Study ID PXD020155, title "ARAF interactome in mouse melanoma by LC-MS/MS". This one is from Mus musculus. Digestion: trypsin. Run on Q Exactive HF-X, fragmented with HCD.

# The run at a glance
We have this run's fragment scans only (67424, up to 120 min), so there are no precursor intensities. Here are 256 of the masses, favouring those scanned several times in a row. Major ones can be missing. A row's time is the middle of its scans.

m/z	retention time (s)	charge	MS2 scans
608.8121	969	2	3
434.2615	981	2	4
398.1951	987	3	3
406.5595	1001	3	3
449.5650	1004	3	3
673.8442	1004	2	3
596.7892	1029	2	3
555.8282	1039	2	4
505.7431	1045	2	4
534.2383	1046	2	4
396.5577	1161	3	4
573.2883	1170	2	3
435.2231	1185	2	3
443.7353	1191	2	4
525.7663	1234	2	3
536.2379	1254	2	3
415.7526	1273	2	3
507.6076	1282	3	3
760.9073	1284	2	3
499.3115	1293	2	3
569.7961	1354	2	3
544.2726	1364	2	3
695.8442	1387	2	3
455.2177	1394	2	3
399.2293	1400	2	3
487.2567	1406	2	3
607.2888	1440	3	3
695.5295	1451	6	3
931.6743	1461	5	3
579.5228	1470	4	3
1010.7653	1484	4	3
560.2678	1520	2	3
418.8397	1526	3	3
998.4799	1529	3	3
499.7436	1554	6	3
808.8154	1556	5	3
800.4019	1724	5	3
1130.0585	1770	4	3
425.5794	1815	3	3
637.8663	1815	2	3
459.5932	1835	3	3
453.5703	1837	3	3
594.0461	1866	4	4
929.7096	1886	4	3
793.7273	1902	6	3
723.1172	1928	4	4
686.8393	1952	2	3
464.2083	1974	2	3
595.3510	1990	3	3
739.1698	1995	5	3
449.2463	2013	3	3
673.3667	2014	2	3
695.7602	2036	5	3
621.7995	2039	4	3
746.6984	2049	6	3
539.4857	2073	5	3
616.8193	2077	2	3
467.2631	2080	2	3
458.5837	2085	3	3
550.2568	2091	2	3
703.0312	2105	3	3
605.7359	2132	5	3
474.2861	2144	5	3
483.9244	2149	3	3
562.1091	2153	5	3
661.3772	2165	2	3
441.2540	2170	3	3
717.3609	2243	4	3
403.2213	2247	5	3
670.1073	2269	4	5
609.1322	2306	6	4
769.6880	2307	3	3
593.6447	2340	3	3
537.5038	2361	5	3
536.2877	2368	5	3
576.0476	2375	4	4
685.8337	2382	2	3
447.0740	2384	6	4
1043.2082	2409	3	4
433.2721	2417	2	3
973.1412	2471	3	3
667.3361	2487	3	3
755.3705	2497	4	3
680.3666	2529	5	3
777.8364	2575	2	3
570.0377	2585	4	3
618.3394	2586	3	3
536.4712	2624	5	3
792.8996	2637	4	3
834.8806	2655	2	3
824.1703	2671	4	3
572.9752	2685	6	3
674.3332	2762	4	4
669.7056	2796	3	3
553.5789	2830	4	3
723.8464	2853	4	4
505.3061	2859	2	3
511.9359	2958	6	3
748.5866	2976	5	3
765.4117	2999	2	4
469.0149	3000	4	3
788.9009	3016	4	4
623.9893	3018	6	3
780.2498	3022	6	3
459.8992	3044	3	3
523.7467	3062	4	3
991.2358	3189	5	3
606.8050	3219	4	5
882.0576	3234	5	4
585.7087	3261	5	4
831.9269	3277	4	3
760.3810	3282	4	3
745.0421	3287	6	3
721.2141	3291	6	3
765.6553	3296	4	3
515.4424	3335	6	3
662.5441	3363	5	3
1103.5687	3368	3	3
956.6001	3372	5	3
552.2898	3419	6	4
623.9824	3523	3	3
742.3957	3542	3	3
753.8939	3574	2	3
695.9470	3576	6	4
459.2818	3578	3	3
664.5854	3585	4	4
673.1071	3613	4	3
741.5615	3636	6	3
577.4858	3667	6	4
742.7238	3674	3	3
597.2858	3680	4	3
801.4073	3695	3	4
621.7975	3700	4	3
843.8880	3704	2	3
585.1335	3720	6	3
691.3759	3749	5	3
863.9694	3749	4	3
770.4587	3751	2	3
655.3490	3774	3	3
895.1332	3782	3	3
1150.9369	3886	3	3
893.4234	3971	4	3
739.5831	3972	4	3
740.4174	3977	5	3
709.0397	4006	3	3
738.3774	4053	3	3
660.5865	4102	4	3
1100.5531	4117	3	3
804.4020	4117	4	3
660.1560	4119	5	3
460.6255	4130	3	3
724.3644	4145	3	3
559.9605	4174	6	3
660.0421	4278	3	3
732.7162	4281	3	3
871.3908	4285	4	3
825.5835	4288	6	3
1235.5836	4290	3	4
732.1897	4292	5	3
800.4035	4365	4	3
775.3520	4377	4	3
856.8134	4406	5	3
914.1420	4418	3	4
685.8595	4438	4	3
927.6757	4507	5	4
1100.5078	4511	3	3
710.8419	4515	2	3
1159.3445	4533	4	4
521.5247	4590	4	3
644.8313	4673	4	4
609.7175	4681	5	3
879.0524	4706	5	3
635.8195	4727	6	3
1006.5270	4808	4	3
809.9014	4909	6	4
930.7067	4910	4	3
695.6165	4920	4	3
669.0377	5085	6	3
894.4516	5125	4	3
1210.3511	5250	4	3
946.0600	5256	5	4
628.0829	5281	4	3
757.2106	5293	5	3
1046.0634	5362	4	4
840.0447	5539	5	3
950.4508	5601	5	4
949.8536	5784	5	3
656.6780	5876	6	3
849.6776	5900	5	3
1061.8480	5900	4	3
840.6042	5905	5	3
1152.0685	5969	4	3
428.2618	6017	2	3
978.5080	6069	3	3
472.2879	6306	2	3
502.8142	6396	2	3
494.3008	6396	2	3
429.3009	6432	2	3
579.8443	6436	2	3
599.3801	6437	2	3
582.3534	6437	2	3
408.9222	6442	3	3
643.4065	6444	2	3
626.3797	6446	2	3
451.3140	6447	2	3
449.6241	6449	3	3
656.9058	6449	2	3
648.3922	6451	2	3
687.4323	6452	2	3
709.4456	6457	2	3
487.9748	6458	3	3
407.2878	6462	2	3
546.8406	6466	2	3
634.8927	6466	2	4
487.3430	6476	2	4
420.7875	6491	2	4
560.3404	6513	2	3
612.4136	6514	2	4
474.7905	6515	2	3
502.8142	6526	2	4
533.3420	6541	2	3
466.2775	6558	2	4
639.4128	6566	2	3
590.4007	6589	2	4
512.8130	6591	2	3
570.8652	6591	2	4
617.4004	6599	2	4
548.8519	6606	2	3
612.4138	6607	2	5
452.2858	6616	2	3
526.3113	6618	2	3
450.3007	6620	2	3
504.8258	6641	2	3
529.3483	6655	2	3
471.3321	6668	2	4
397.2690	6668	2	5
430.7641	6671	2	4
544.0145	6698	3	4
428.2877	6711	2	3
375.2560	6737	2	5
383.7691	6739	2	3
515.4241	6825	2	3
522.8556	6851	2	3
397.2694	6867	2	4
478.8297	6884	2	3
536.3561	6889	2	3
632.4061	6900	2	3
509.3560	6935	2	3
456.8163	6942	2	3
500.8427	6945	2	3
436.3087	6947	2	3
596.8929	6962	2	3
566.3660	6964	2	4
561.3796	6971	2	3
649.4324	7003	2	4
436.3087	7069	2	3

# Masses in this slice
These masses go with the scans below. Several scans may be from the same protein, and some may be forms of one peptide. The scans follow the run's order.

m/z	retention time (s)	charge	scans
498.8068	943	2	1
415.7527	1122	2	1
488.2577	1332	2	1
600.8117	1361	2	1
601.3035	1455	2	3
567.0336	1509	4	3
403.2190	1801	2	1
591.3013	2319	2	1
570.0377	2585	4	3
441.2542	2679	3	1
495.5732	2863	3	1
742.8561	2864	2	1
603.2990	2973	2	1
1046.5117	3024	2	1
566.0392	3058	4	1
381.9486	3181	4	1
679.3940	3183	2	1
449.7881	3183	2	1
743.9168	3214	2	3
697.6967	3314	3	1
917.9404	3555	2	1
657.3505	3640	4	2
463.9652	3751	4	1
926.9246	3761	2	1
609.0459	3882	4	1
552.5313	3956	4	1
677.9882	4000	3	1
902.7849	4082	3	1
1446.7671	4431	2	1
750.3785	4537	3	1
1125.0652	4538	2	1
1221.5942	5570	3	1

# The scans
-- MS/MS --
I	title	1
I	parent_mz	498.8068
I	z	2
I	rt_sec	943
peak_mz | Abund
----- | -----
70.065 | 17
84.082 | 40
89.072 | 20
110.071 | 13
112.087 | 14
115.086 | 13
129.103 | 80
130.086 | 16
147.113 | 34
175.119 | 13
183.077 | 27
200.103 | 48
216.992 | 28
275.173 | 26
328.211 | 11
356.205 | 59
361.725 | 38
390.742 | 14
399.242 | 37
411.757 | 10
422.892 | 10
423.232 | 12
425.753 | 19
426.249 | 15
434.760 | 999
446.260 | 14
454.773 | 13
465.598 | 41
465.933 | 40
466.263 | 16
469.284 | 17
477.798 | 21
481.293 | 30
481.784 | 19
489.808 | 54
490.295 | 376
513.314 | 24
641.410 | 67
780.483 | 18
Possible peptides:
- AQRPLRGAK, 0.98
Protein: Ataxin-2-like protein (Atxn2l, Q7TQH0)
Matched peaks: 490.295 (prec-NH3^2+); 129.103 (y_1-H2O); 641.410 (y_6); 356.205 (b_3); 200.103 (b_2); 84.082 (imm(K-NH3)); 361.725 (b_6^2+); 147.113 (y_1); 183.077 (b_2-NH3); 275.173 (y_3); 425.753 (b_8^2+); 780.483 (y_7-NH3); 70.065 (imm(P)); 130.086 (y_1-NH3); 390.742 (y_7-NH3^2+); 112.087 (imm(R-NH3)); 454.773 (y_8-NH3^2+); 328.211 (a_3)

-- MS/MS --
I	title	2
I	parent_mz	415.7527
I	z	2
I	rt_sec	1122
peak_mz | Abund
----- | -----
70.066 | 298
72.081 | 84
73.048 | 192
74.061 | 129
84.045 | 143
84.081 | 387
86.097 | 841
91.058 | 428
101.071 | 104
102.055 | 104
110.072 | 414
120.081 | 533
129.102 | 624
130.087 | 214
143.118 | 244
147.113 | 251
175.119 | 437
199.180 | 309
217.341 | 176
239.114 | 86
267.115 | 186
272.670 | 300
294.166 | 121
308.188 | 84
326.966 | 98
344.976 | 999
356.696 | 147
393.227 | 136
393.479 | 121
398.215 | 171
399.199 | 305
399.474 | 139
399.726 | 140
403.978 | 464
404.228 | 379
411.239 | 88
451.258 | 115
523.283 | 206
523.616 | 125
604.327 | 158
Possible peptides:
- ILKEEAK, 0.80
Protein: Ataxin-2-like protein (Atxn2l, Q7TQH0), if the peptide is right
Matched peaks: 86.097 (imm(L/I)); 129.102 (y_1-H2O); 84.081 (imm(K-NH3)); 199.180 (a_2); 147.113 (y_1); 130.087 (y_1-NH3); 604.327 (y_5); 84.045 (imm(E-H2O)); 102.055 (imm(E))

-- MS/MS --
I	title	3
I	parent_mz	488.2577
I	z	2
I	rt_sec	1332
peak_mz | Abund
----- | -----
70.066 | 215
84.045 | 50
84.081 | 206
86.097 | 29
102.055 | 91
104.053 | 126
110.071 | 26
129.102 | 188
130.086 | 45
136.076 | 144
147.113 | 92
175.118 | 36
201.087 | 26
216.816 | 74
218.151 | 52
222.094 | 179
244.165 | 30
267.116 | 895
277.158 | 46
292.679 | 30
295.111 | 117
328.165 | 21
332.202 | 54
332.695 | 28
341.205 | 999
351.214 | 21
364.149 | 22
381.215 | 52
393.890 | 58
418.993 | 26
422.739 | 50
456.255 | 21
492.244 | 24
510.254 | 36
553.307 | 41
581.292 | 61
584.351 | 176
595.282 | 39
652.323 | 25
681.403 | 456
Possible peptides:
- MYPPRSPK, 0.99
Protein: Ataxin-2-like protein (Atxn2l, Q7TQH0)
Matched peaks: 341.205 (y_6^2+); 267.116 (a_2); 681.403 (y_6); 70.066 (imm(P)); 84.081 (imm(K-NH3)); 129.102 (y_1-H2O); 584.351 (y_5); 136.076 (imm(Y)); 104.053 (imm(M)); 295.111 (b_2); 147.113 (y_1); 332.202 (y_6-H2O^2+); 422.739 (y_7^2+); 130.086 (y_1-NH3); 292.679 (y_5^2+); 244.165 (y_2); 332.695 (y_6-NH3^2+); 351.214 (int. PPR)

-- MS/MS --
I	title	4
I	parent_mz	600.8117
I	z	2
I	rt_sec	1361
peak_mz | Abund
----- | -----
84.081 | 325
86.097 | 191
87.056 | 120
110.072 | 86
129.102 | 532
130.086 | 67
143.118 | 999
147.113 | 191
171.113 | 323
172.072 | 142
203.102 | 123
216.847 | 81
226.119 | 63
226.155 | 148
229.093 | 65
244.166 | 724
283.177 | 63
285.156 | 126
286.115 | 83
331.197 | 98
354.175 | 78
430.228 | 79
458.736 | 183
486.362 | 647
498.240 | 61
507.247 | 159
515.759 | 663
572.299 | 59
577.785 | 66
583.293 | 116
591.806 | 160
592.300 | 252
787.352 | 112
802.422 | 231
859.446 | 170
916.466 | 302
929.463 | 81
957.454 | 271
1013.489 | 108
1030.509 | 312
Possible peptides:
- GINGGPSRMSPK, 0.99
Protein: Ataxin-2-like protein (Atxn2l, Q7TQH0)
Matched peaks: 143.118 (a_2); 244.166 (y_2); 515.759 (y_10^2+); 129.102 (y_1-H2O); 84.081 (imm(K-NH3)); 171.113 (b_2); 1030.509 (y_10); 916.466 (y_9); 957.454 (b_10); 592.300 (prec-NH3^2+); 802.422 (y_7); 147.113 (y_1); 86.097 (imm(L/I)); 458.736 (y_9^2+); 859.446 (y_8); 591.806 (prec-H2O^2+); 507.247 (y_10-NH3^2+); 226.155 (y_2-H2O); 172.072 (int. NG); 285.156 (b_3); 87.056 (imm(N)); 1013.489 (y_10-NH3); 331.197 (y_3); 929.463 (a_10); 430.228 (y_8^2+); 130.086 (y_1-NH3); 229.093 (int. NGG); 572.299 (y_11^2+)

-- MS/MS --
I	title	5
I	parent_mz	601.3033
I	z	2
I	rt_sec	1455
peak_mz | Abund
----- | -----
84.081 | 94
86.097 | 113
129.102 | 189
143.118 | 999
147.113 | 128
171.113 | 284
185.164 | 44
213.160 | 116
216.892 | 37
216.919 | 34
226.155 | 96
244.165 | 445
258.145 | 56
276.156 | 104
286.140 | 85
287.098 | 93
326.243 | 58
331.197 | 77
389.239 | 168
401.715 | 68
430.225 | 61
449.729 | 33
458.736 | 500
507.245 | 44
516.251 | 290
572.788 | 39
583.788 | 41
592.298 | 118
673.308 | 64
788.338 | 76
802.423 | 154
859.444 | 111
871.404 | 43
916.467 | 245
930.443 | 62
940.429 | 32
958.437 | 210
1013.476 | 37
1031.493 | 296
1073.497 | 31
Relative to scan 4, this peptide measures about 0.98 Da heavier. Recurring here: that scan's y_1, y_2, y_3, y_7, y_8, y_8^2+, y_9 and y_9^2+. Shifted by that mass, divided by the ion's charge: that scan's b_3 to 286.140, b_10 to 958.437, y_10 to 1031.493, y_10^2+ to 516.251, y_11^2+ to 572.788.
Possible peptides:
- GIN(+0.98)GGPSRMSPK, 0.99
Protein: Ataxin-2-like protein (Atxn2l, Q7TQH0)
Matched peaks: 143.118 (a_2); 458.736 (y_9^2+); 244.165 (y_2); 1031.493 (y_10); 516.251 (y_10^2+); 171.113 (b_2); 916.467 (y_9); 958.437 (b_10); 129.102 (y_1-H2O); 802.423 (y_7); 147.113 (y_1); 592.298 (prec-H2O^2+); 86.097 (imm(L/I)); 859.444 (y_8); 226.155 (y_2-H2O); 84.081 (imm(K-NH3)); 286.140 (b_3); 331.197 (y_3); 401.715 (y_7^2+); 930.443 (a_10); 430.225 (y_8^2+); 258.145 (a_3); 507.245 (y_10-H2O^2+); 871.404 (b_9); 572.788 (y_11^2+); 1013.476 (y_10-H2O); 449.729 (y_9-H2O^2+); 940.429 (b_10-H2O)

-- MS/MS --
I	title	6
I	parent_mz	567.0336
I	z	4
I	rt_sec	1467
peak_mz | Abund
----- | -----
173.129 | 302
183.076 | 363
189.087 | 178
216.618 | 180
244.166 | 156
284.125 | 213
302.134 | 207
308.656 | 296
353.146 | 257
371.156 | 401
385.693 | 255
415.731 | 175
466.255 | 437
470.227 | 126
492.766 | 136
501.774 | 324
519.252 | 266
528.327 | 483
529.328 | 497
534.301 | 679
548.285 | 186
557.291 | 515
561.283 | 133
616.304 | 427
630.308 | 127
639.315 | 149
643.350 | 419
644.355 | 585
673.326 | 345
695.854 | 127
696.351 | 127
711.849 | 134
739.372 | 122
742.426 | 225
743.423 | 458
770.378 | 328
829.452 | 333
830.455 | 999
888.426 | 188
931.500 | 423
Possible peptides:
- SLPPRGPHHLDNSSPGPGSEAR, 0.60
Protein: Ataxin-2-like protein (Atxn2l, Q7TQH0), if the peptide is right
Matched peaks: 534.301 (b_5-NH3); 616.304 (y_6); 371.156 (int. PGSE); 673.326 (y_7); 770.378 (y_8); 173.129 (a_2); 308.656 (y_6^2+); 519.252 (y_5); 385.693 (y_8^2+); 696.351 (b_13-NH3^2+); 695.854 (b_13-H2O^2+); 739.372 (b_14-H2O^2+)

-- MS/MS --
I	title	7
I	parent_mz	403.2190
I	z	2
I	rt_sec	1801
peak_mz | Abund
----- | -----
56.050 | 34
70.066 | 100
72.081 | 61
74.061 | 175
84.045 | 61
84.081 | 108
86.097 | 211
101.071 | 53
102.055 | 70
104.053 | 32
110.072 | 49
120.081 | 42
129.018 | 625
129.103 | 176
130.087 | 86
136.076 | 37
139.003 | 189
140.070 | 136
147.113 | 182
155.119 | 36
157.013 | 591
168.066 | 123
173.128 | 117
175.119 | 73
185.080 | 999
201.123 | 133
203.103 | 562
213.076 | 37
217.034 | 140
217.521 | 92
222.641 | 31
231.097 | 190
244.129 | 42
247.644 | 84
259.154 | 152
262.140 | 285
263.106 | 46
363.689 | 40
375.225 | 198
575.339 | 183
Possible peptides:
- TESILDK, 0.98
Protein: Ataxin-2-like protein (Atxn2l, Q7TQH0)
Matched peaks: 203.103 (a_2); 262.140 (y_2); 86.097 (imm(L/I)); 375.225 (y_3); 231.097 (b_2); 575.339 (y_5); 147.113 (y_1); 129.103 (y_1-H2O); 74.061 (a_1); 84.081 (imm(K-NH3)); 130.087 (y_1-NH3); 102.055 (imm(E)); 84.045 (imm(E-H2O)); 244.129 (y_2-H2O)

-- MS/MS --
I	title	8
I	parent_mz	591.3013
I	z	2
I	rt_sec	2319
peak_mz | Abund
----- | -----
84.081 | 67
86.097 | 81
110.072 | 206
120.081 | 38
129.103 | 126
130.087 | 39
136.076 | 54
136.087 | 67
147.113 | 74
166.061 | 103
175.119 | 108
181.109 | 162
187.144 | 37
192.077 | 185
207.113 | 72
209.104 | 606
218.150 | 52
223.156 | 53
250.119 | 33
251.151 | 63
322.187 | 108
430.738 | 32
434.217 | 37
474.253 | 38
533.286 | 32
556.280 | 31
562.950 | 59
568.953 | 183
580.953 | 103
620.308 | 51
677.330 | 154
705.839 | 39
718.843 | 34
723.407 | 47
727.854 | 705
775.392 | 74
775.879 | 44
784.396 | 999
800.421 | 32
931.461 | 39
Possible peptides:
- SFSHSFSALAK, 0.90
Protein: Nuclear cap-binding protein subunit 1 (Ncbp1, Q3UYV9)
Matched peaks: 110.072 (imm(H)); 129.103 (y_1-H2O); 86.097 (imm(L/I)); 147.113 (y_1); 207.113 (a_2); 84.081 (imm(K-NH3)); 218.150 (y_2); 723.407 (y_7); 130.087 (y_1-NH3); 120.081 (imm(F)); 474.253 (y_9^2+); 430.738 (y_8^2+)

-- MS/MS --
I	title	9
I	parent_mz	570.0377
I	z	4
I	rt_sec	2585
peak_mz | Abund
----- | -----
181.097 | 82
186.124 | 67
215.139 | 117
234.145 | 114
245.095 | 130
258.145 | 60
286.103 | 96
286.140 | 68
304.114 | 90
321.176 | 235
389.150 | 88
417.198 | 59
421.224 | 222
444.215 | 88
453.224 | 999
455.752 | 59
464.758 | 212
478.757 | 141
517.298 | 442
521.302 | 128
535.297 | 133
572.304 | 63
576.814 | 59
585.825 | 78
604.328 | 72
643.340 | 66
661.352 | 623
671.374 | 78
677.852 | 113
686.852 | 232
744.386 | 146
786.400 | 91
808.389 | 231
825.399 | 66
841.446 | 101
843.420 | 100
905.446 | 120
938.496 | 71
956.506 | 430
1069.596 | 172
Possible peptides:
- GKEKEVDGLLTSDPM(+15.99)GSPVSSK, 0.99
Protein: Ataxin-2-like protein (Atxn2l, Q7TQH0)
Matched peaks: 453.224 (y_9^2+); 661.352 (y_7); 517.298 (y_5); 956.506 (b_9); 321.176 (y_3); 686.852 (b_13^2+); 808.389 (y_8); 421.224 (y_9-CH4SO^2+); 1069.596 (b_10); 744.386 (y_8-CH4SO); 478.757 (b_9^2+); 535.297 (b_10^2+); 245.095 (int. PM(+15.99)); 905.446 (y_9); 215.139 (int. LT); 234.145 (y_2); 677.852 (b_13-H2O^2+); 841.446 (y_9-CH4SO); 843.420 (b_8); 286.103 (int. TSD-H2O); 786.400 (b_7); 304.114 (int. TSD); 444.215 (y_9-H2O^2+); 389.150 (int. PM(+15.99)GS); 585.825 (b_11^2+); 671.374 (b_6); 604.328 (y_6); 938.496 (b_9-H2O); 286.140 (int. DGL); 186.124 (b_2); 643.340 (y_7-H2O); 572.304 (b_5); 258.145 (int. KE); 576.814 (b_11-H2O^2+); 417.198 (int. LTSD)

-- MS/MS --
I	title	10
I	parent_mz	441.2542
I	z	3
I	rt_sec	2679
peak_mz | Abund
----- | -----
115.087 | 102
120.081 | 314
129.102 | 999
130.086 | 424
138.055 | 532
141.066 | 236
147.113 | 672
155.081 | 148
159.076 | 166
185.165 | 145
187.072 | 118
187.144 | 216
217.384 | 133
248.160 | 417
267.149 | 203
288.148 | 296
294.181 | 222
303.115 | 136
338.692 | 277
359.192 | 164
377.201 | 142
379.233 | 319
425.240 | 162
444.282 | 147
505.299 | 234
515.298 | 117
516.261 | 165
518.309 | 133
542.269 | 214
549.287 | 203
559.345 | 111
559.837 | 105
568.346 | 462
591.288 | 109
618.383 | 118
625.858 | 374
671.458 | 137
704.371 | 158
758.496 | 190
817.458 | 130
Possible peptides:
- ADFRTLLKETK, 0.99
Protein: Transcription elongation regulator 1 (Tcerg1, Q8CGF7)
Matched peaks: 129.102 (y_1-H2O); 147.113 (y_1); 568.346 (y_9^2+); 130.086 (y_1-NH3); 248.160 (y_2); 625.858 (y_10^2+); 379.233 (y_9^3+); 120.081 (imm(F)); 505.299 (y_4); 159.076 (a_2); 359.192 (y_3-H2O); 704.371 (b_6); 377.201 (y_3); 518.309 (int. FRTL); 817.458 (b_7); 618.383 (y_5); 187.072 (b_2); 559.345 (y_9-H2O^2+); 591.288 (b_5); 559.837 (y_9-NH3^2+)

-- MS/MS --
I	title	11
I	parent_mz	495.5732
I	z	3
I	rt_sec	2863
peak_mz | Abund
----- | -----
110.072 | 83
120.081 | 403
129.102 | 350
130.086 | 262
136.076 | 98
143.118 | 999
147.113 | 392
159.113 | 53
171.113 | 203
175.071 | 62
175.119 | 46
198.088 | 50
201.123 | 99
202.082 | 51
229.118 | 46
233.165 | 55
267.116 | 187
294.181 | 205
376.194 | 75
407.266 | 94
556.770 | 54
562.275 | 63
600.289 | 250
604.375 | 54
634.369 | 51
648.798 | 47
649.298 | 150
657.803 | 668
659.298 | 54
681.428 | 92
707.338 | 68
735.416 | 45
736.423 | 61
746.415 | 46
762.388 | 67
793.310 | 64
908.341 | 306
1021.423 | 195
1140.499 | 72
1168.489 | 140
Possible peptides:
- AVDSSSMREDLFK, 0.99
Protein: Transcription elongation regulator 1 (Tcerg1, Q8CGF7)
Matched peaks: 143.118 (a_2); 657.803 (y_11^2+); 120.081 (imm(F)); 147.113 (y_1); 129.102 (y_1-H2O); 130.086 (y_1-NH3); 600.289 (y_10^2+); 294.181 (y_2); 171.113 (b_2); 201.123 (int. DL-CO); 407.266 (y_3); 707.338 (y_12^2+); 175.071 (int. SS); 556.770 (y_9^2+); 648.798 (y_11-H2O^2+); 229.118 (int. DL)

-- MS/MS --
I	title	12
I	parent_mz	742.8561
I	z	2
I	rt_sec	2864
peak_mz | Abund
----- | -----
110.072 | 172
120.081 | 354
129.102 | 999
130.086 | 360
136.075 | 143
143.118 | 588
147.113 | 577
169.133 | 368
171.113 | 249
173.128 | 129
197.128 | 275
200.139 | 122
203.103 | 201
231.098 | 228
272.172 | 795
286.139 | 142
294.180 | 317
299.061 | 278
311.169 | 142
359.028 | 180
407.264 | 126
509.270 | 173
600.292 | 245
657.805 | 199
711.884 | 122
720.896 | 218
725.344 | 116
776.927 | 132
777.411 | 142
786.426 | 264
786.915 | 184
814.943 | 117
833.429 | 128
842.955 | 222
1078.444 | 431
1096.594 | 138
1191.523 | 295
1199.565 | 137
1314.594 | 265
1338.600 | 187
The same neutral mass as scan 11, in a different charge state and at about the same time. The peaks in common include that scan's b_2, y_1, y_2, y_3, y_10^2+ and y_11^2+.
Possible peptides:
- AVDSSSMREDLFK, 0.90
Protein: Transcription elongation regulator 1 (Tcerg1, Q8CGF7)
Matched peaks: 129.102 (y_1-H2O); 143.118 (a_2); 147.113 (y_1); 1078.444 (b_10); 130.086 (y_1-NH3); 120.081 (imm(F)); 294.180 (y_2); 1191.523 (b_11); 1314.594 (y_11); 171.113 (b_2); 600.292 (y_10^2+); 657.805 (y_11^2+); 1338.600 (b_12); 286.139 (b_3); 1199.565 (y_10); 407.264 (y_3)

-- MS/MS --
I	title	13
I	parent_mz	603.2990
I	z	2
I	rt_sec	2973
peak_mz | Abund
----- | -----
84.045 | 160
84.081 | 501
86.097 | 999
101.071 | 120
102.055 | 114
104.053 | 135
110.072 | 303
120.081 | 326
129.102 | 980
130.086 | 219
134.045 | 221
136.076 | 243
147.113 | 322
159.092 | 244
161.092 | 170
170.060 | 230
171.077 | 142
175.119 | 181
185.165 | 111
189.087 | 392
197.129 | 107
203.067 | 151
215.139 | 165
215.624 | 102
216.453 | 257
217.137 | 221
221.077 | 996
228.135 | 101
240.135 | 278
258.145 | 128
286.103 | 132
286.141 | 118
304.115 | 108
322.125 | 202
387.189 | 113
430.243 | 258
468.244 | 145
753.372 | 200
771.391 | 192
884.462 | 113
Possible peptides:
- EKEVDGLLTSD, 0.99
Protein: Ataxin-2-like protein (Atxn2l, Q7TQH0)
Matched peaks: 86.097 (imm(L/I)); 221.077 (y_2); 84.081 (imm(K-NH3)); 240.135 (b_2-H2O); 134.045 (y_1); 322.125 (y_3); 753.372 (b_7-H2O); 771.391 (b_7); 84.045 (imm(E-H2O)); 203.067 (y_2-H2O); 468.244 (b_4-H2O); 258.145 (b_2); 286.141 (int. DGL); 102.055 (a_1); 387.189 (b_3); 304.115 (y_3-H2O)

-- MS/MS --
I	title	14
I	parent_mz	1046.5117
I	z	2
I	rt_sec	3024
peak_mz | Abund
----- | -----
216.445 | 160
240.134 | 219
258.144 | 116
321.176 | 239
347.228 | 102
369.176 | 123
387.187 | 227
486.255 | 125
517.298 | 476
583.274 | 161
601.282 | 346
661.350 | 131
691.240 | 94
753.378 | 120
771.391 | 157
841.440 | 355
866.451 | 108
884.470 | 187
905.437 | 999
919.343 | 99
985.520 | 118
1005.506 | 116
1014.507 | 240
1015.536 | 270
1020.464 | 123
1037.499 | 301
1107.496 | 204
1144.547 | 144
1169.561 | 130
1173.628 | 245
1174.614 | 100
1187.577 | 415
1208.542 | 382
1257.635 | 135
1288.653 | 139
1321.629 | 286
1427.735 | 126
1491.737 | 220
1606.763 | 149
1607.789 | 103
Compared with scan 9, the neutral mass is about 185.11 Da lighter. Shared peaks include that scan's y_3, y_5, y_7 and y_9. Moved by the same mass: that scan's b_5 to 387.187 (b_3 here), b_6 to 486.255 (b_4 here), b_7 to 601.282 (b_5 here), b_9 to 771.391 (b_7 here), b_10 to 884.470 (b_8 here).
Possible peptides:
- EKEVDGLLTSDPM(+15.99)GSPVSSK, 0.99
Protein: Ataxin-2-like protein (Atxn2l, Q7TQH0)
Matched peaks: 905.437 (y_9); 517.298 (y_5); 1187.577 (b_11); 1208.542 (y_12); 841.440 (y_9-CH4SO); 601.282 (b_5); 1037.499 (prec-H2O^2+); 1321.629 (y_13); 1014.507 (prec-CH4SO^2+); 321.176 (y_3); 387.187 (b_3); 1491.737 (y_15); 240.134 (b_2-H2O); 1107.496 (y_11); 884.470 (b_8); 583.274 (b_5-H2O); 771.391 (b_7); 1606.763 (y_16); 1144.547 (y_12-CH4SO); 1257.635 (y_13-CH4SO); 661.350 (y_7); 1169.561 (b_11-H2O); 1427.735 (y_15-CH4SO); 486.255 (b_4); 369.176 (b_3-H2O); 1020.464 (y_10); 753.378 (b_7-H2O); 985.520 (b_9); 258.144 (b_2)

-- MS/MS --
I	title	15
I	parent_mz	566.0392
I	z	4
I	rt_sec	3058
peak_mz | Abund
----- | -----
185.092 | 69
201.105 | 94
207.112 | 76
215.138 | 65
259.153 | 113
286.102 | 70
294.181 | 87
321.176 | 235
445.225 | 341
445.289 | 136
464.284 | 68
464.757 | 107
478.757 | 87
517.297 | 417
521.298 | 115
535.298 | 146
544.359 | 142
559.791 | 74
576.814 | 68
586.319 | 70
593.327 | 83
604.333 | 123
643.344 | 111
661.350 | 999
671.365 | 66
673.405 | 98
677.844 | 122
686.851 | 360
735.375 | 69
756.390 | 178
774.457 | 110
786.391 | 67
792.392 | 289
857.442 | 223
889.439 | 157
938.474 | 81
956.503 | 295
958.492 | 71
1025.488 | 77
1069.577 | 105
Against scan 9, the neutral mass is about 15.99 Da lighter. The peaks in common include that scan's b_9^2+, b_10, b_10^2+, b_13^2+, y_3, y_5, y_6 and y_7. Moved by the same mass, divided by the ion's charge: that scan's y_8 to 792.392, y_9 to 889.439, y_9^2+ to 445.225.
Possible peptides:
- GKEKEVDGLLTSDPMGSPVSSK, 0.90
Protein: Ataxin-2-like protein (Atxn2l, Q7TQH0)
Matched peaks: 661.350 (y_7); 517.297 (y_5); 686.851 (b_13^2+); 445.225 (y_9^2+); 956.503 (b_9); 792.392 (y_8); 321.176 (y_3); 889.439 (y_9); 535.298 (b_10^2+); 604.333 (y_6); 677.844 (b_13-H2O^2+); 259.153 (y_5^2+); 643.344 (y_7-H2O); 1069.577 (b_10); 478.757 (b_9^2+); 586.319 (y_6-H2O); 735.375 (b_14^2+); 185.092 (int. SP); 576.814 (b_11-H2O^2+); 786.391 (b_7); 671.365 (b_6); 215.138 (int. LT)
Probable co-eluting peptide: NGTTYEGIFK/2 at m/z 565.28, with 294.181 (y_2); 464.284 (y_4); 593.327 (y_5); 756.390 (y_6); 857.442 (y_7); 958.492 (y_8)

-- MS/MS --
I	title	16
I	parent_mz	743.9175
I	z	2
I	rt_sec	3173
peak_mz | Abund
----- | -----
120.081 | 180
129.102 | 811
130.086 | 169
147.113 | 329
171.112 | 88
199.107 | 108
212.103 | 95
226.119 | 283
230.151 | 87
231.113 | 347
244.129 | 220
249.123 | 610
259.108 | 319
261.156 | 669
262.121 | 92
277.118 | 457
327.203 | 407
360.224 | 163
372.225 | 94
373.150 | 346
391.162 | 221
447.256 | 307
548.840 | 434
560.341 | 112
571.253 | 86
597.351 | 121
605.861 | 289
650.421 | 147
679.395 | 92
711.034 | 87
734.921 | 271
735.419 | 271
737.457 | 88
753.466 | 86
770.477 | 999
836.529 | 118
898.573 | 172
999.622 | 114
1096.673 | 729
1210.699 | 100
Possible peptides:
- EFNPTKPLLSVNK, 0.99
Protein: Ataxin-2-like protein (Atxn2l, Q7TQH0)
Matched peaks: 770.477 (y_7); 129.102 (y_1-H2O); 1096.673 (y_10); 261.156 (y_2); 249.123 (a_2); 277.118 (b_2); 548.840 (y_10^2+); 327.203 (int. PTK); 373.150 (b_3-H2O); 147.113 (y_1); 259.108 (b_2-H2O); 447.256 (y_4); 605.861 (y_11^2+); 391.162 (b_3); 244.129 (y_2-NH3); 120.081 (imm(F)); 898.573 (y_8); 130.086 (y_1-NH3); 360.224 (y_3); 650.421 (int. PTKPLL); 597.351 (y_11-NH3^2+); 999.622 (y_9); 560.341 (y_5); 199.107 (int. PT); 212.103 (int. NP); 679.395 (y_12^2+); 262.121 (int. FN); 171.112 (int. PT-CO); 230.151 (int. TK); 571.253 (b_5-H2O)

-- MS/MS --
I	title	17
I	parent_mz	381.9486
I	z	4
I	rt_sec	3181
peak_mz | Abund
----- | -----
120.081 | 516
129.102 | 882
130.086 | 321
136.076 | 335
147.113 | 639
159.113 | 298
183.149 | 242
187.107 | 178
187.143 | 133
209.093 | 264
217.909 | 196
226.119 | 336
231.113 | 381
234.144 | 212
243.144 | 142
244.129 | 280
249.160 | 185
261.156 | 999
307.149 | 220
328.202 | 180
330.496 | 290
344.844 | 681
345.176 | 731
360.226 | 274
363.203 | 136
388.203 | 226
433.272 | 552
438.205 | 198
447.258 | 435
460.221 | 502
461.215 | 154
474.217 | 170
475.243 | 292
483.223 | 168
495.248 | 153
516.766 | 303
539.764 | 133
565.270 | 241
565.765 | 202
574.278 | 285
Possible peptides:
- EFNPTKPLLSVNK and a calcium ion in place of two protons (+37.947 Da), position not fixed by the fragments, 0.40
Protein: Ataxin-2-like protein (Atxn2l, Q7TQH0), if the peptide is right
Matched peaks: 261.156 (y_2); 129.102 (y_1-H2O); 147.113 (y_1); 120.081 (imm(F)); 460.221 (int. FNPT); 447.258 (y_4); 130.086 (y_1-NH3); 574.278 (b_10-H2O^2+); 244.129 (y_2-NH3); 360.226 (y_3); 474.217 (b_8-H2O^2+); 483.223 (b_8^2+); 243.144 (y_2-H2O); 539.764 (b_9^2+)

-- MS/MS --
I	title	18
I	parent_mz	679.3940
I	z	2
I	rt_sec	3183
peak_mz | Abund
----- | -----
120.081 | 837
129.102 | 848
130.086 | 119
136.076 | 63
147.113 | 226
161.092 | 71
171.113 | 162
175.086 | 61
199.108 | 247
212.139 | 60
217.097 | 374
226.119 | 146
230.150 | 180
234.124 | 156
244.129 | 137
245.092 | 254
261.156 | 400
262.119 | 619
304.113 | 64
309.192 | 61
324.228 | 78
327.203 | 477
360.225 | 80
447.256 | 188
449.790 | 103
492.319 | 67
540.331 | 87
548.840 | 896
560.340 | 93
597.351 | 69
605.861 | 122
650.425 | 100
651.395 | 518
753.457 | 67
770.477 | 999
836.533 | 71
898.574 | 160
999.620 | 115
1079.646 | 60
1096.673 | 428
Relative to scan 16, this peptide measures about 129.05 Da lighter. The peaks in common include that scan's y_4, y_5, y_7, y_8, y_9, y_10, y_10^2+ and y_11^2+. Moved by the same mass: scan 16's b_3 to 262.119 (b_2 here).
Possible peptides:
- FNPTKPLLSVNK, 0.99
Protein: Ataxin-2-like protein (Atxn2l, Q7TQH0)
Matched peaks: 770.477 (y_7); 548.840 (y_10^2+); 129.102 (y_1-H2O); 120.081 (imm(F)); 262.119 (b_2); 327.203 (int. PTK); 1096.673 (y_10); 261.156 (y_2); 245.092 (b_2-NH3); 199.108 (int. PT); 147.113 (y_1); 447.256 (y_4); 230.150 (int. TK); 171.113 (int. PT-CO); 898.574 (y_8); 234.124 (a_2); 244.129 (y_2-NH3); 605.861 (y_11^2+); 130.086 (y_1-NH3); 999.620 (y_9); 449.790 (y_8^2+); 650.425 (int. PTKPLL); 560.340 (y_5); 540.331 (y_10-NH3^2+); 360.225 (y_3); 324.228 (int. PLL); 597.351 (y_11-NH3^2+); 753.457 (y_7-NH3); 309.192 (int. PTK-H2O); 212.139 (int. TK-H2O)

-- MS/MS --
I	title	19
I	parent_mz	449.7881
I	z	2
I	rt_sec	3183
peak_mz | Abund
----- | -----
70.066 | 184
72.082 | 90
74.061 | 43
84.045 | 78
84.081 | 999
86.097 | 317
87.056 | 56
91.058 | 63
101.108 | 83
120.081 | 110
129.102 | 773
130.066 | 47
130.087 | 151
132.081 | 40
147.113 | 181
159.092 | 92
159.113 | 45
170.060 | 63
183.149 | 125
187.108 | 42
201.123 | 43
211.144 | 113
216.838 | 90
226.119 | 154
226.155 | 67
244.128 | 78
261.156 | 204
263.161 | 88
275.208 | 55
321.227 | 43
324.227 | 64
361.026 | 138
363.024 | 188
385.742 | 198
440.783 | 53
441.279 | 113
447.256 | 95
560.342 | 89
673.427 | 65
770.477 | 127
Compared with scan 18, the neutral mass is about 459.21 Da lighter. Recurring here: scan 18's y_1, y_2, y_4, y_5 and y_7.
Possible peptides:
- KPLLSVNK, 0.99
Protein: Ataxin-2-like protein (Atxn2l, Q7TQH0)
Matched peaks: 84.081 (imm(K-NH3)); 129.102 (y_1-H2O); 86.097 (imm(L/I)); 261.156 (y_2); 385.742 (y_7^2+); 70.066 (imm(P)); 147.113 (y_1); 130.087 (y_1-NH3); 770.477 (y_7); 441.279 (prec-NH3^2+); 447.256 (y_4); 72.082 (imm(V)); 560.342 (y_5); 101.108 (a_1); 244.128 (y_2-NH3); 226.155 (b_2); 673.427 (y_6); 324.227 (int. PLL); 87.056 (imm(N)); 440.783 (prec-H2O^2+); 321.227 (b_3-H2O)

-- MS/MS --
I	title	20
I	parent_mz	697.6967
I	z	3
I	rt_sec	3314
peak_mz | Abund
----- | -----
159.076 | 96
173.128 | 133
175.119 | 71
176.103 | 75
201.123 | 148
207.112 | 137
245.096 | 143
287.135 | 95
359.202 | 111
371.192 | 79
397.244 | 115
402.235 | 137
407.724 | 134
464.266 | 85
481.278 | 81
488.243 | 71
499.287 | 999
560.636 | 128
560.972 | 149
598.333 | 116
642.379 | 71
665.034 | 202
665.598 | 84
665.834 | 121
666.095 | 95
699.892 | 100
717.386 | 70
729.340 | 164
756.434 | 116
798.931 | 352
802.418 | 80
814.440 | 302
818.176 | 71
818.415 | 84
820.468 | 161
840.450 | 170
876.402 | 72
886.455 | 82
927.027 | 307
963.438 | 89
Possible peptides:
- LSLT(+79.97)PTDVKELPTKEPSR, 0.99
Protein: Ataxin-2-like protein (Atxn2l, Q7TQH0)
Matched peaks: 798.931 (y_14^2+); 814.440 (y_7); 665.034 (prec-H3PO4^3+); 840.450 (y_15-H3PO4^2+); 201.123 (b_2); 407.724 (y_7^2+); 173.128 (a_2); 598.333 (y_5-H2O); 397.244 (b_4-H3PO4); 359.202 (y_3); 464.266 (y_8^2+); 802.418 (b_14^2+); 175.119 (y_1); 488.243 (y_4); 717.386 (y_6)

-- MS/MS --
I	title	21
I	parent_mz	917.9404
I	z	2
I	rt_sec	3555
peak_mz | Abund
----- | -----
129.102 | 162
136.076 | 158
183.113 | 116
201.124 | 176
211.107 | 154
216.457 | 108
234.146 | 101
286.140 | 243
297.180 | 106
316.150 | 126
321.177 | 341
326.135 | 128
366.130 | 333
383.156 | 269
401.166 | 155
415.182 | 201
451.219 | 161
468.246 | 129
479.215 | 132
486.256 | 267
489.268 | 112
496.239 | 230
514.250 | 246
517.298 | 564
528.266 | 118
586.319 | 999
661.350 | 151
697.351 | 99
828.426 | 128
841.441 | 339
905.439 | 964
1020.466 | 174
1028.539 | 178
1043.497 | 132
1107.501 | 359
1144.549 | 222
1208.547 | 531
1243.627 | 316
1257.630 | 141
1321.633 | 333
Compared with scan 14, the neutral mass is about 257.14 Da lighter. The peaks in common include scan 14's y_3, y_5, y_7, y_9, y_10, y_11, y_12 and y_13. Moved by the same mass: that scan's b_7 to 514.250 (b_5 here).
Possible peptides:
- EVDGLLTSDPM(+15.99)GSPVSSK, 0.99
Protein: Ataxin-2-like protein (Atxn2l, Q7TQH0)
Matched peaks: 586.319 (y_6-H2O); 905.439 (y_9); 517.298 (y_5); 1208.547 (y_12); 1107.501 (y_11); 321.177 (y_3); 841.441 (y_9-CH4SO); 1321.633 (y_13); 383.156 (b_4-H2O); 486.256 (a_5); 514.250 (b_5); 286.140 (int. DGL); 496.239 (b_5-H2O); 1144.549 (y_12-CH4SO); 201.124 (a_2); 1020.466 (y_10); 129.102 (y_1-H2O); 401.166 (b_4); 211.107 (b_2-H2O); 661.350 (y_7); 1257.630 (y_13-CH4SO); 1043.497 (y_11-CH4SO); 326.135 (b_3-H2O); 316.150 (a_3); 234.146 (y_2)
Probable co-eluting peptide: YSDLLSQSLNQPPASSK/2 at m/z 917.96, with 366.130 (b_3); 479.215 (b_4); 489.268 (y_5); 828.426 (y_8); 1028.539 (y_10); 1243.627 (y_12)

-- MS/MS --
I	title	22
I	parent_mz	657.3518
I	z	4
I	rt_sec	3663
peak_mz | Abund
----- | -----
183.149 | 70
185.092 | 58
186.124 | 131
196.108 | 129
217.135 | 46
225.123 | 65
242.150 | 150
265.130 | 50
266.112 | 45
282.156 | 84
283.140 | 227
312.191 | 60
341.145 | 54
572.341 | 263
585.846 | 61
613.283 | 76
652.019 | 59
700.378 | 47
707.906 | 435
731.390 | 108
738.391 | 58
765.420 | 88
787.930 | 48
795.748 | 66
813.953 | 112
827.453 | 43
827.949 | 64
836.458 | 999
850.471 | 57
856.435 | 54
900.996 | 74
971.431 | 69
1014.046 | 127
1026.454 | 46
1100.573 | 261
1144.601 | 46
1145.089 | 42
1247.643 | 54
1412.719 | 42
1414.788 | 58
Possible peptides:
- LQPSSSPETGLDPFPSRILKEEAK, 0.90
Protein: Ataxin-2-like protein (Atxn2l, Q7TQH0)
Matched peaks: 707.906 (y_12^2+); 242.150 (b_2); 1014.046 (y_18^2+); 765.420 (y_13^2+); 613.283 (int. PETGLD); 900.996 (y_16^2+); 795.748 (y_22^3+); 225.123 (b_2-NH3); 585.846 (y_10^2+); 850.471 (y_15^2+); 1144.601 (y_21^2+)

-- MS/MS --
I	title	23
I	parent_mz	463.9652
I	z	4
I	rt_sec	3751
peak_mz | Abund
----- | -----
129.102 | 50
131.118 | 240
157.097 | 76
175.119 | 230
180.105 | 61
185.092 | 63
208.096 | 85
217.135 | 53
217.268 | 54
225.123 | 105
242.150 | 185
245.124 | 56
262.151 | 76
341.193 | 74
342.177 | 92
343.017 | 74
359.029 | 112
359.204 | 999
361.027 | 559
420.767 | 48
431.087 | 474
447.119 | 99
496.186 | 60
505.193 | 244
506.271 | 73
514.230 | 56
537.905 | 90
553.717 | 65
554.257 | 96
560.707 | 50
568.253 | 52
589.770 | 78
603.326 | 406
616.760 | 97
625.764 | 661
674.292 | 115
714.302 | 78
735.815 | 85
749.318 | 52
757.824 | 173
Possible peptides:
- LQPSSSPETGLDPFPSR plus a calcium ion in place of two protons (+37.947 Da), site not determined, 0.90
Protein: Ataxin-2-like protein (Atxn2l, Q7TQH0)
Matched peaks: 359.204 (y_3); 603.326 (y_5); 175.119 (y_1); 242.150 (b_2); 757.824 (y_14^2+); 225.123 (b_2-NH3); 342.177 (y_3-NH3); 714.302 (y_13^2+); 157.097 (int. PS-CO); 262.151 (y_2); 341.193 (y_3-H2O); 506.271 (y_4); 185.092 (int. PS); 180.105 (y_3^2+); 245.124 (y_2-NH3); 749.318 (y_14-NH3^2+)

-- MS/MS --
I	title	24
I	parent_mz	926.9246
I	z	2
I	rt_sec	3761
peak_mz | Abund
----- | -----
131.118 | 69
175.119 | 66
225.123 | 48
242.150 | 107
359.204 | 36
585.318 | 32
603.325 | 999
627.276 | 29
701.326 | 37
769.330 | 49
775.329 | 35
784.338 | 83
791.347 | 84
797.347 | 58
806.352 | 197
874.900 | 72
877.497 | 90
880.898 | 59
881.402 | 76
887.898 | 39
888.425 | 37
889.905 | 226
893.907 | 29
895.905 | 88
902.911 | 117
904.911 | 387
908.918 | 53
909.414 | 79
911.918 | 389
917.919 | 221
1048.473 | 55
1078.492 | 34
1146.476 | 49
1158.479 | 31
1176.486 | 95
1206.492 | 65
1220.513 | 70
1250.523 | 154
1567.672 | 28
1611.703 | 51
Possible peptides:
- LQPSSSPETGLDPFPSR with a calcium ion in place of two protons (+37.947 Da); the site is not settled, 0.40
Protein: Ataxin-2-like protein (Atxn2l, Q7TQH0), if the peptide is right
Matched peaks: 603.325 (y_5); 917.919 (prec-H2O^2+); 806.352 (y_15^2+); 1250.523 (b_12); 242.150 (b_2); 175.119 (y_1); 797.347 (y_15-H2O^2+); 1611.703 (y_15); 225.123 (b_2-NH3); 701.326 (y_6-NH3); 359.204 (y_3); 585.318 (y_5-H2O); 627.276 (y_11^2+)

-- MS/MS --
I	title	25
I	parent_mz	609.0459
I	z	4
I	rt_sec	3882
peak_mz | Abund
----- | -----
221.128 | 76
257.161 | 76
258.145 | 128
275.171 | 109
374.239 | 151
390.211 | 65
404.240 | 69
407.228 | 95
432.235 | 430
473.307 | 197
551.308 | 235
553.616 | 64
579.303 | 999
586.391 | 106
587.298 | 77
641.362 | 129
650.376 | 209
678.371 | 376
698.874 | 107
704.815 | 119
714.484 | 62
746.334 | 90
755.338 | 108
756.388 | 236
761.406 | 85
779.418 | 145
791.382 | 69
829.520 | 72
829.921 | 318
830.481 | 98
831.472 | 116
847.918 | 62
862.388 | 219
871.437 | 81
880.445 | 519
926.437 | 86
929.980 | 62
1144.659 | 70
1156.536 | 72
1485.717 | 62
Possible peptides:
- SDFFELLSNHHLDSQSRWSK, 0.60
Protein: Transcription elongation regulator 1 (Tcerg1, Q8CGF7), if the peptide is right
Matched peaks: 791.382 (y_13^2+); 847.918 (y_14^2+)

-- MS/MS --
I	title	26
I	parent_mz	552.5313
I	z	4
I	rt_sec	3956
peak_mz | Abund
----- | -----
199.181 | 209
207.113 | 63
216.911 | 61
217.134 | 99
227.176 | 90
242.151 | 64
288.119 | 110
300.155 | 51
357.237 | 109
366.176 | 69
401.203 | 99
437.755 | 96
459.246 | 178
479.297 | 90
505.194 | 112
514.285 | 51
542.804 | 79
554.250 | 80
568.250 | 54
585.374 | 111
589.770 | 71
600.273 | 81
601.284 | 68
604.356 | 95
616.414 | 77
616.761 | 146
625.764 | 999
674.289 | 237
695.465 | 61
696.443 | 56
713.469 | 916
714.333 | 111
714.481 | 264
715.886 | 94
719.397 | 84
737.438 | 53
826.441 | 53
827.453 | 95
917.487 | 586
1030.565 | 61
Possible peptides:
- LQPSSSPETGLDPFPSRILK + a calcium ion in place of two protons (+37.947 Da) (site open), 0.40
Protein: Ataxin-2-like protein (Atxn2l, Q7TQH0), if the peptide is right
Matched peaks: 713.469 (y_6); 357.237 (y_6^2+); 479.297 (y_8^2+); 616.414 (y_5); 242.151 (b_2); 696.443 (y_6-NH3)

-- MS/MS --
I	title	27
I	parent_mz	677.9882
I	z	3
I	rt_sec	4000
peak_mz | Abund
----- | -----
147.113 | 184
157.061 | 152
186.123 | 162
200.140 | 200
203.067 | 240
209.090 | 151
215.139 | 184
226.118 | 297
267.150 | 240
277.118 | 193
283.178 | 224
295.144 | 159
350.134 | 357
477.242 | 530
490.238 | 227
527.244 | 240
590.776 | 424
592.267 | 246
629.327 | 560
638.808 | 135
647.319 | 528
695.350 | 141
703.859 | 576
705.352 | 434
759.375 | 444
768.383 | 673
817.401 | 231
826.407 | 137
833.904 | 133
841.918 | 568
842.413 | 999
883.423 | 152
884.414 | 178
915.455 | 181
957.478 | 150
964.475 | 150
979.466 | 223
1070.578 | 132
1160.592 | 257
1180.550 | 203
Possible peptides:
- SDFFELLSNHHLDSQSR, 0.99
Protein: Transcription elongation regulator 1 (Tcerg1, Q8CGF7)
Matched peaks: 842.413 (y_7); 768.383 (y_13^2+); 703.859 (y_12^2+); 841.918 (y_14^2+); 477.242 (y_4); 647.319 (y_11^2+); 759.375 (y_13-H2O^2+); 705.352 (y_6); 590.776 (y_10^2+); 350.134 (b_3); 592.267 (y_5); 203.067 (b_2); 267.150 (int. FF-CO); 490.238 (y_8^2+); 979.466 (y_8); 1180.550 (y_10); 277.118 (int. FE); 915.455 (y_15^2+); 295.144 (int. FF); 695.350 (y_12-NH3^2+); 638.808 (y_11-NH3^2+)

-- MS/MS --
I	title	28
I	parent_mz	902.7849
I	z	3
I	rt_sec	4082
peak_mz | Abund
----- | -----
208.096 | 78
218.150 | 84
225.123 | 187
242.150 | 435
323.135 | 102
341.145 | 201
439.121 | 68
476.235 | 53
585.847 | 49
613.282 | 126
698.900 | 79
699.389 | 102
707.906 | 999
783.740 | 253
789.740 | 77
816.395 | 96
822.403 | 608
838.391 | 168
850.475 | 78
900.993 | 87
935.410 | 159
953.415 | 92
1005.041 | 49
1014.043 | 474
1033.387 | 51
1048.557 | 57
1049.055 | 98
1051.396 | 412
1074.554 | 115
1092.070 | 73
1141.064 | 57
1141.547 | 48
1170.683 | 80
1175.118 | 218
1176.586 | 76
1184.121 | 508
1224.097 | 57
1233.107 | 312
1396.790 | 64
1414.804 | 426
Relative to scan 22, the neutral mass is about 79.95 Da heavier. Shared peaks include scan 22's b_2, y_10^2+, y_12^2+, y_15^2+, y_16^2+ and y_18^2+. Shifted by that mass, divided by the ion's charge: that scan's y_22^3+ to 822.403.
Possible peptides:
- LQPSSS(+79.97)PETGLDPFPSRILKEEAK, 0.85
Protein: Ataxin-2-like protein (Atxn2l, Q7TQH0)
Matched peaks: 707.906 (y_12^2+); 822.403 (y_22^3+); 1184.121 (y_22-H3PO4^2+); 1014.043 (y_18^2+); 242.150 (b_2); 1414.804 (y_12); 1233.107 (y_22^2+); 225.123 (b_2-NH3); 613.282 (int. PETGLD); 699.389 (y_12-NH3^2+); 1049.055 (y_19-H3PO4^2+ 13C); 900.993 (y_16^2+); 218.150 (y_2); 1170.683 (y_10); 698.900 (y_12-H2O^2+); 850.475 (y_15^2+); 1092.070 (y_20-H3PO4^2+); 439.121 (int. PSSS(+79.97)); 1396.790 (y_12-H2O); 1048.557 (y_19-H3PO4^2+); 1141.064 (y_20^2+); 1224.097 (y_22-H2O^2+); 476.235 (y_4); 1005.041 (y_18-H2O^2+); 585.847 (y_10^2+)

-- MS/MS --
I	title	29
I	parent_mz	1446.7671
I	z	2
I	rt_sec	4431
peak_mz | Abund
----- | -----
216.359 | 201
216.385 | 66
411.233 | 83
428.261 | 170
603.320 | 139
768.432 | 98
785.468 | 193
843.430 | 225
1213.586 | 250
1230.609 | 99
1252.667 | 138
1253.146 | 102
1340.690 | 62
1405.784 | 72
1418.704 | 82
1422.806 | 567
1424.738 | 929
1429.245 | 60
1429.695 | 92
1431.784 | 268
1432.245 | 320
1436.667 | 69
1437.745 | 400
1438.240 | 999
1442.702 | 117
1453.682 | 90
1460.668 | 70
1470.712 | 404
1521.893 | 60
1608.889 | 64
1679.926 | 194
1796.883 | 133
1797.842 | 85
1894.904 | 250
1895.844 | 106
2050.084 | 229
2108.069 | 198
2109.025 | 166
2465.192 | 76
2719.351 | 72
Possible peptides:
- TLSSPSNRPSGEASVPPTSAALPFLPVGR, 0.90
Protein: Ataxin-2-like protein (Atxn2l, Q7TQH0)
Matched peaks: 1438.240 (prec-NH3^2+); 1422.806 (y_14); 1470.712 (b_15); 1437.745 (prec-H2O^2+); 1213.586 (b_12); 2050.084 (y_21); 843.430 (b_8); 2108.069 (b_22); 1679.926 (y_17); 785.468 (y_7); 428.261 (y_4); 1252.667 (y_25^2+); 768.432 (y_7-NH3); 1453.682 (b_15-NH3); 411.233 (y_4-NH3); 1405.784 (y_14-NH3); 1608.889 (y_16); 1521.893 (y_15)

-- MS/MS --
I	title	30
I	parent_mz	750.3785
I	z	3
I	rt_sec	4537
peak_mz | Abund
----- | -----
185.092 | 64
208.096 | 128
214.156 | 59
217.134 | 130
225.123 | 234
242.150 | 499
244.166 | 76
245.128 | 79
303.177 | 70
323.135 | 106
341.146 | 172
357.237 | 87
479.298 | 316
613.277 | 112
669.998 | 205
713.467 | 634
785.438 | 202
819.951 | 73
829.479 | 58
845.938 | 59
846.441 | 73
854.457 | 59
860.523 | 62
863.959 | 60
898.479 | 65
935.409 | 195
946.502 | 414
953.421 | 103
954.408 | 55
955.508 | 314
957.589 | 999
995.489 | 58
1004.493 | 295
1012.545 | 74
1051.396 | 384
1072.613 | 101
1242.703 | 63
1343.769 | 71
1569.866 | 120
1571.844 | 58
Compared with scan 28, this peptide measures about 457.22 Da lighter. Recurring here: scan 28's b_2. Moved by the same mass, divided by the ion's charge: scan 28's y_10 to 713.467 (y_6 here), y_10^2+ to 357.237 (y_6^2+ here), y_12 to 957.589 (y_8 here), y_12^2+ to 479.298 (y_8^2+ here), y_18^2+ to 785.438 (y_14^2+ here).
Possible peptides:
- LQPSSS(+79.97)PETGLDPFPSRILK, 0.90
Protein: Ataxin-2-like protein (Atxn2l, Q7TQH0)
Matched peaks: 957.589 (y_8); 713.467 (y_6); 242.150 (b_2); 479.298 (y_8^2+); 955.508 (y_18-H3PO4^2+); 1004.493 (y_18^2+); 225.123 (b_2-NH3); 669.998 (y_18^3+); 785.438 (y_14^2+); 217.134 (int. PF-CO); 1569.866 (y_14); 1072.613 (y_9); 357.237 (y_6^2+); 245.128 (int. PF); 819.951 (y_15-H3PO4^2+); 1343.769 (y_12); 185.092 (int. PS); 214.156 (a_2)

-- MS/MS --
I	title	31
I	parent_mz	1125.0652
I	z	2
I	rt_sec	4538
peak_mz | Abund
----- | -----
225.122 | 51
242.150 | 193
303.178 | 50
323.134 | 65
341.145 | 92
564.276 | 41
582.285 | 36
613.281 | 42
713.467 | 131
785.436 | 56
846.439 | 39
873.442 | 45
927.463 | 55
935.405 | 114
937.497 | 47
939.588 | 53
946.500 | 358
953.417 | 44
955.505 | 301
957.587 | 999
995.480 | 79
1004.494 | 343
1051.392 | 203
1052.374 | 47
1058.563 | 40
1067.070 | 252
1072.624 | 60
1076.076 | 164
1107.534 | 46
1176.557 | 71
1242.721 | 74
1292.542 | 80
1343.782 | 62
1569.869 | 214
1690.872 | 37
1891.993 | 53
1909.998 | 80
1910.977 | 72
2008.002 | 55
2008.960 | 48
The same neutral mass as scan 30, in a different charge state and at about the same time. The peaks in common include scan 30's b_2, y_6, y_8, y_9, y_12, y_14, y_14^2+ and y_18^2+.
Possible peptides:
- LQPSSS(+79.97)PETGLDPFPSRILK, 0.70
- LQPS(+79.97)SSPETGLDPFPSRILK, 0.10
- LQPSS(+79.97)SPETGLDPFPSRILK, 0.10
Protein: Ataxin-2-like protein (Atxn2l, Q7TQH0)
Matched peaks under the best match: 957.587 (y_8); 1004.494 (y_18^2+); 955.505 (y_18-H3PO4^2+); 1569.869 (y_14); 242.150 (b_2); 1076.076 (prec-H3PO4^2+); 713.467 (y_6); 1292.542 (b_12); 1909.998 (y_18-H3PO4); 995.480 (b_18^2+); 1242.721 (y_11); 1343.782 (y_12); 1072.624 (y_9); 785.436 (y_14^2+); 2008.002 (y_18); 939.588 (y_8-H2O); 225.122 (b_2-NH3); 613.281 (int. PETGLD); 582.285 (b_6-H3PO4)

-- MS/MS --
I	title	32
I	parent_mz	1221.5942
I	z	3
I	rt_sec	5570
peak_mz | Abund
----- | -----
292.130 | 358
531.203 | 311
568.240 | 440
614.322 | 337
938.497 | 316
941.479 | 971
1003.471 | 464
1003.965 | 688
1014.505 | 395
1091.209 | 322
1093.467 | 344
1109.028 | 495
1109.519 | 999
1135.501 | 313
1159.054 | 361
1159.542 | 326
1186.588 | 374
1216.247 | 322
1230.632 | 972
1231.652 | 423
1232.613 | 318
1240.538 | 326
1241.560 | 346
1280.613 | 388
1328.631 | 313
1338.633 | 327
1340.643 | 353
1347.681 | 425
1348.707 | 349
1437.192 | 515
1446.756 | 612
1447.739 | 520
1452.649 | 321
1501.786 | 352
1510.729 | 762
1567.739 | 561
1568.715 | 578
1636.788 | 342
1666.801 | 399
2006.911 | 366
Possible peptides:
- ATNDEIFSILKDVPNPNQVDDDDEGFRFNPLK, 0.60
Protein: Nuclear cap-binding protein subunit 1 (Ncbp1, Q3UYV9), if the peptide is right
Matched peaks: 1003.965 (y_17^2+ 13C); 1446.756 (b_13); 1567.739 (y_13); 1109.028 (y_19^2+); 1003.471 (y_17^2+); 1347.681 (b_12); 1666.801 (y_14); 1452.649 (y_12); 531.203 (b_5)

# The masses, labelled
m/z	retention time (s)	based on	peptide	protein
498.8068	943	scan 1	AQRPLRGAK	Atxn2l
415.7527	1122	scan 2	ILKEEAK (uncertain)	Atxn2l, if the peptide is right
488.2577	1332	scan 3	MYPPRSPK	Atxn2l
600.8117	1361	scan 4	GINGGPSRMSPK	Atxn2l
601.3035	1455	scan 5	GIN(+0.98)GGPSRMSPK	Atxn2l
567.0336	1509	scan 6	SLPPRGPHHLDNSSPGPGSEAR (uncertain)	Atxn2l, if the peptide is right
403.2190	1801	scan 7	TESILDK	Atxn2l
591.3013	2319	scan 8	SFSHSFSALAK	Ncbp1
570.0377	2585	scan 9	GKEKEVDGLLTSDPM(+15.99)GSPVSSK	Atxn2l
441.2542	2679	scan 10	ADFRTLLKETK	Tcerg1
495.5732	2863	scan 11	AVDSSSMREDLFK	Tcerg1
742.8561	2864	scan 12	AVDSSSMREDLFK	Tcerg1
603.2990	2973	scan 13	EKEVDGLLTSD	Atxn2l
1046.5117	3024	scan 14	EKEVDGLLTSDPM(+15.99)GSPVSSK	Atxn2l
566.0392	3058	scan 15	GKEKEVDGLLTSDPMGSPVSSK	Atxn2l
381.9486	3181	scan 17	EFNPTKPLLSVNK and a calcium ion in place of two protons (+37.947 Da), position not fixed by the fragments (only a guess)	Atxn2l, if the peptide is right
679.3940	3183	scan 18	FNPTKPLLSVNK	Atxn2l
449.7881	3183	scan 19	KPLLSVNK	Atxn2l
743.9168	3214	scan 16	EFNPTKPLLSVNK	Atxn2l
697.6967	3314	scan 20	LSLT(+79.97)PTDVKELPTKEPSR	Atxn2l
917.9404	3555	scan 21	EVDGLLTSDPM(+15.99)GSPVSSK	Atxn2l
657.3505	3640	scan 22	LQPSSSPETGLDPFPSRILKEEAK	Atxn2l
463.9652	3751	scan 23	LQPSSSPETGLDPFPSR and a calcium ion in place of two protons (+37.947 Da), position not fixed by the fragments	Atxn2l
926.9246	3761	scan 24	LQPSSSPETGLDPFPSR with a calcium ion in place of two protons (+37.947 Da) (unlocalised) (only a guess)	Atxn2l, if the peptide is right
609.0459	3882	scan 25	SDFFELLSNHHLDSQSRWSK (uncertain)	Tcerg1, if the peptide is right
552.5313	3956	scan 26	LQPSSSPETGLDPFPSRILK and a calcium ion in place of two protons (+37.947 Da), position not fixed by the fragments (only a guess)	Atxn2l, if the peptide is right
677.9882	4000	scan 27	SDFFELLSNHHLDSQSR	Tcerg1
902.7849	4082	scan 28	LQPSSS(+79.97)PETGLDPFPSRILKEEAK	Atxn2l
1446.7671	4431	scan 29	TLSSPSNRPSGEASVPPTSAALPFLPVGR	Atxn2l
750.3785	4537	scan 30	LQPSSS(+79.97)PETGLDPFPSRILK	Atxn2l
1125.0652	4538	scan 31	LQPSSS(+79.97)PETGLDPFPSRILK (site uncertain)	Atxn2l
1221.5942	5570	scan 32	ATNDEIFSILKDVPNPNQVDDDDEGFRFNPLK (uncertain)	Ncbp1, if the peptide is right

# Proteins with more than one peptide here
- Scans 1, 3, 4, 5, 7, 9, 13, 14, 15, 16, 18, 19, 20, 21, 22, 23, 28, 29, 30 and 31: 16 peptides of Ataxin-2-like protein (Atxn2l, Q7TQH0). These scans cover residues 398-455, 502-519, 557-609 and 668-680 of its 1049 residues. Scans 2, 6, 17, 24 and 26 may belong here too.
- Scans 10, 11, 12 and 27: 3 peptides of Transcription elongation regulator 1 (Tcerg1, Q8CGF7). These scans cover residues 799-815, 831-843 and 1019-1029 of its 1100 residues. Scan 25 may belong here too.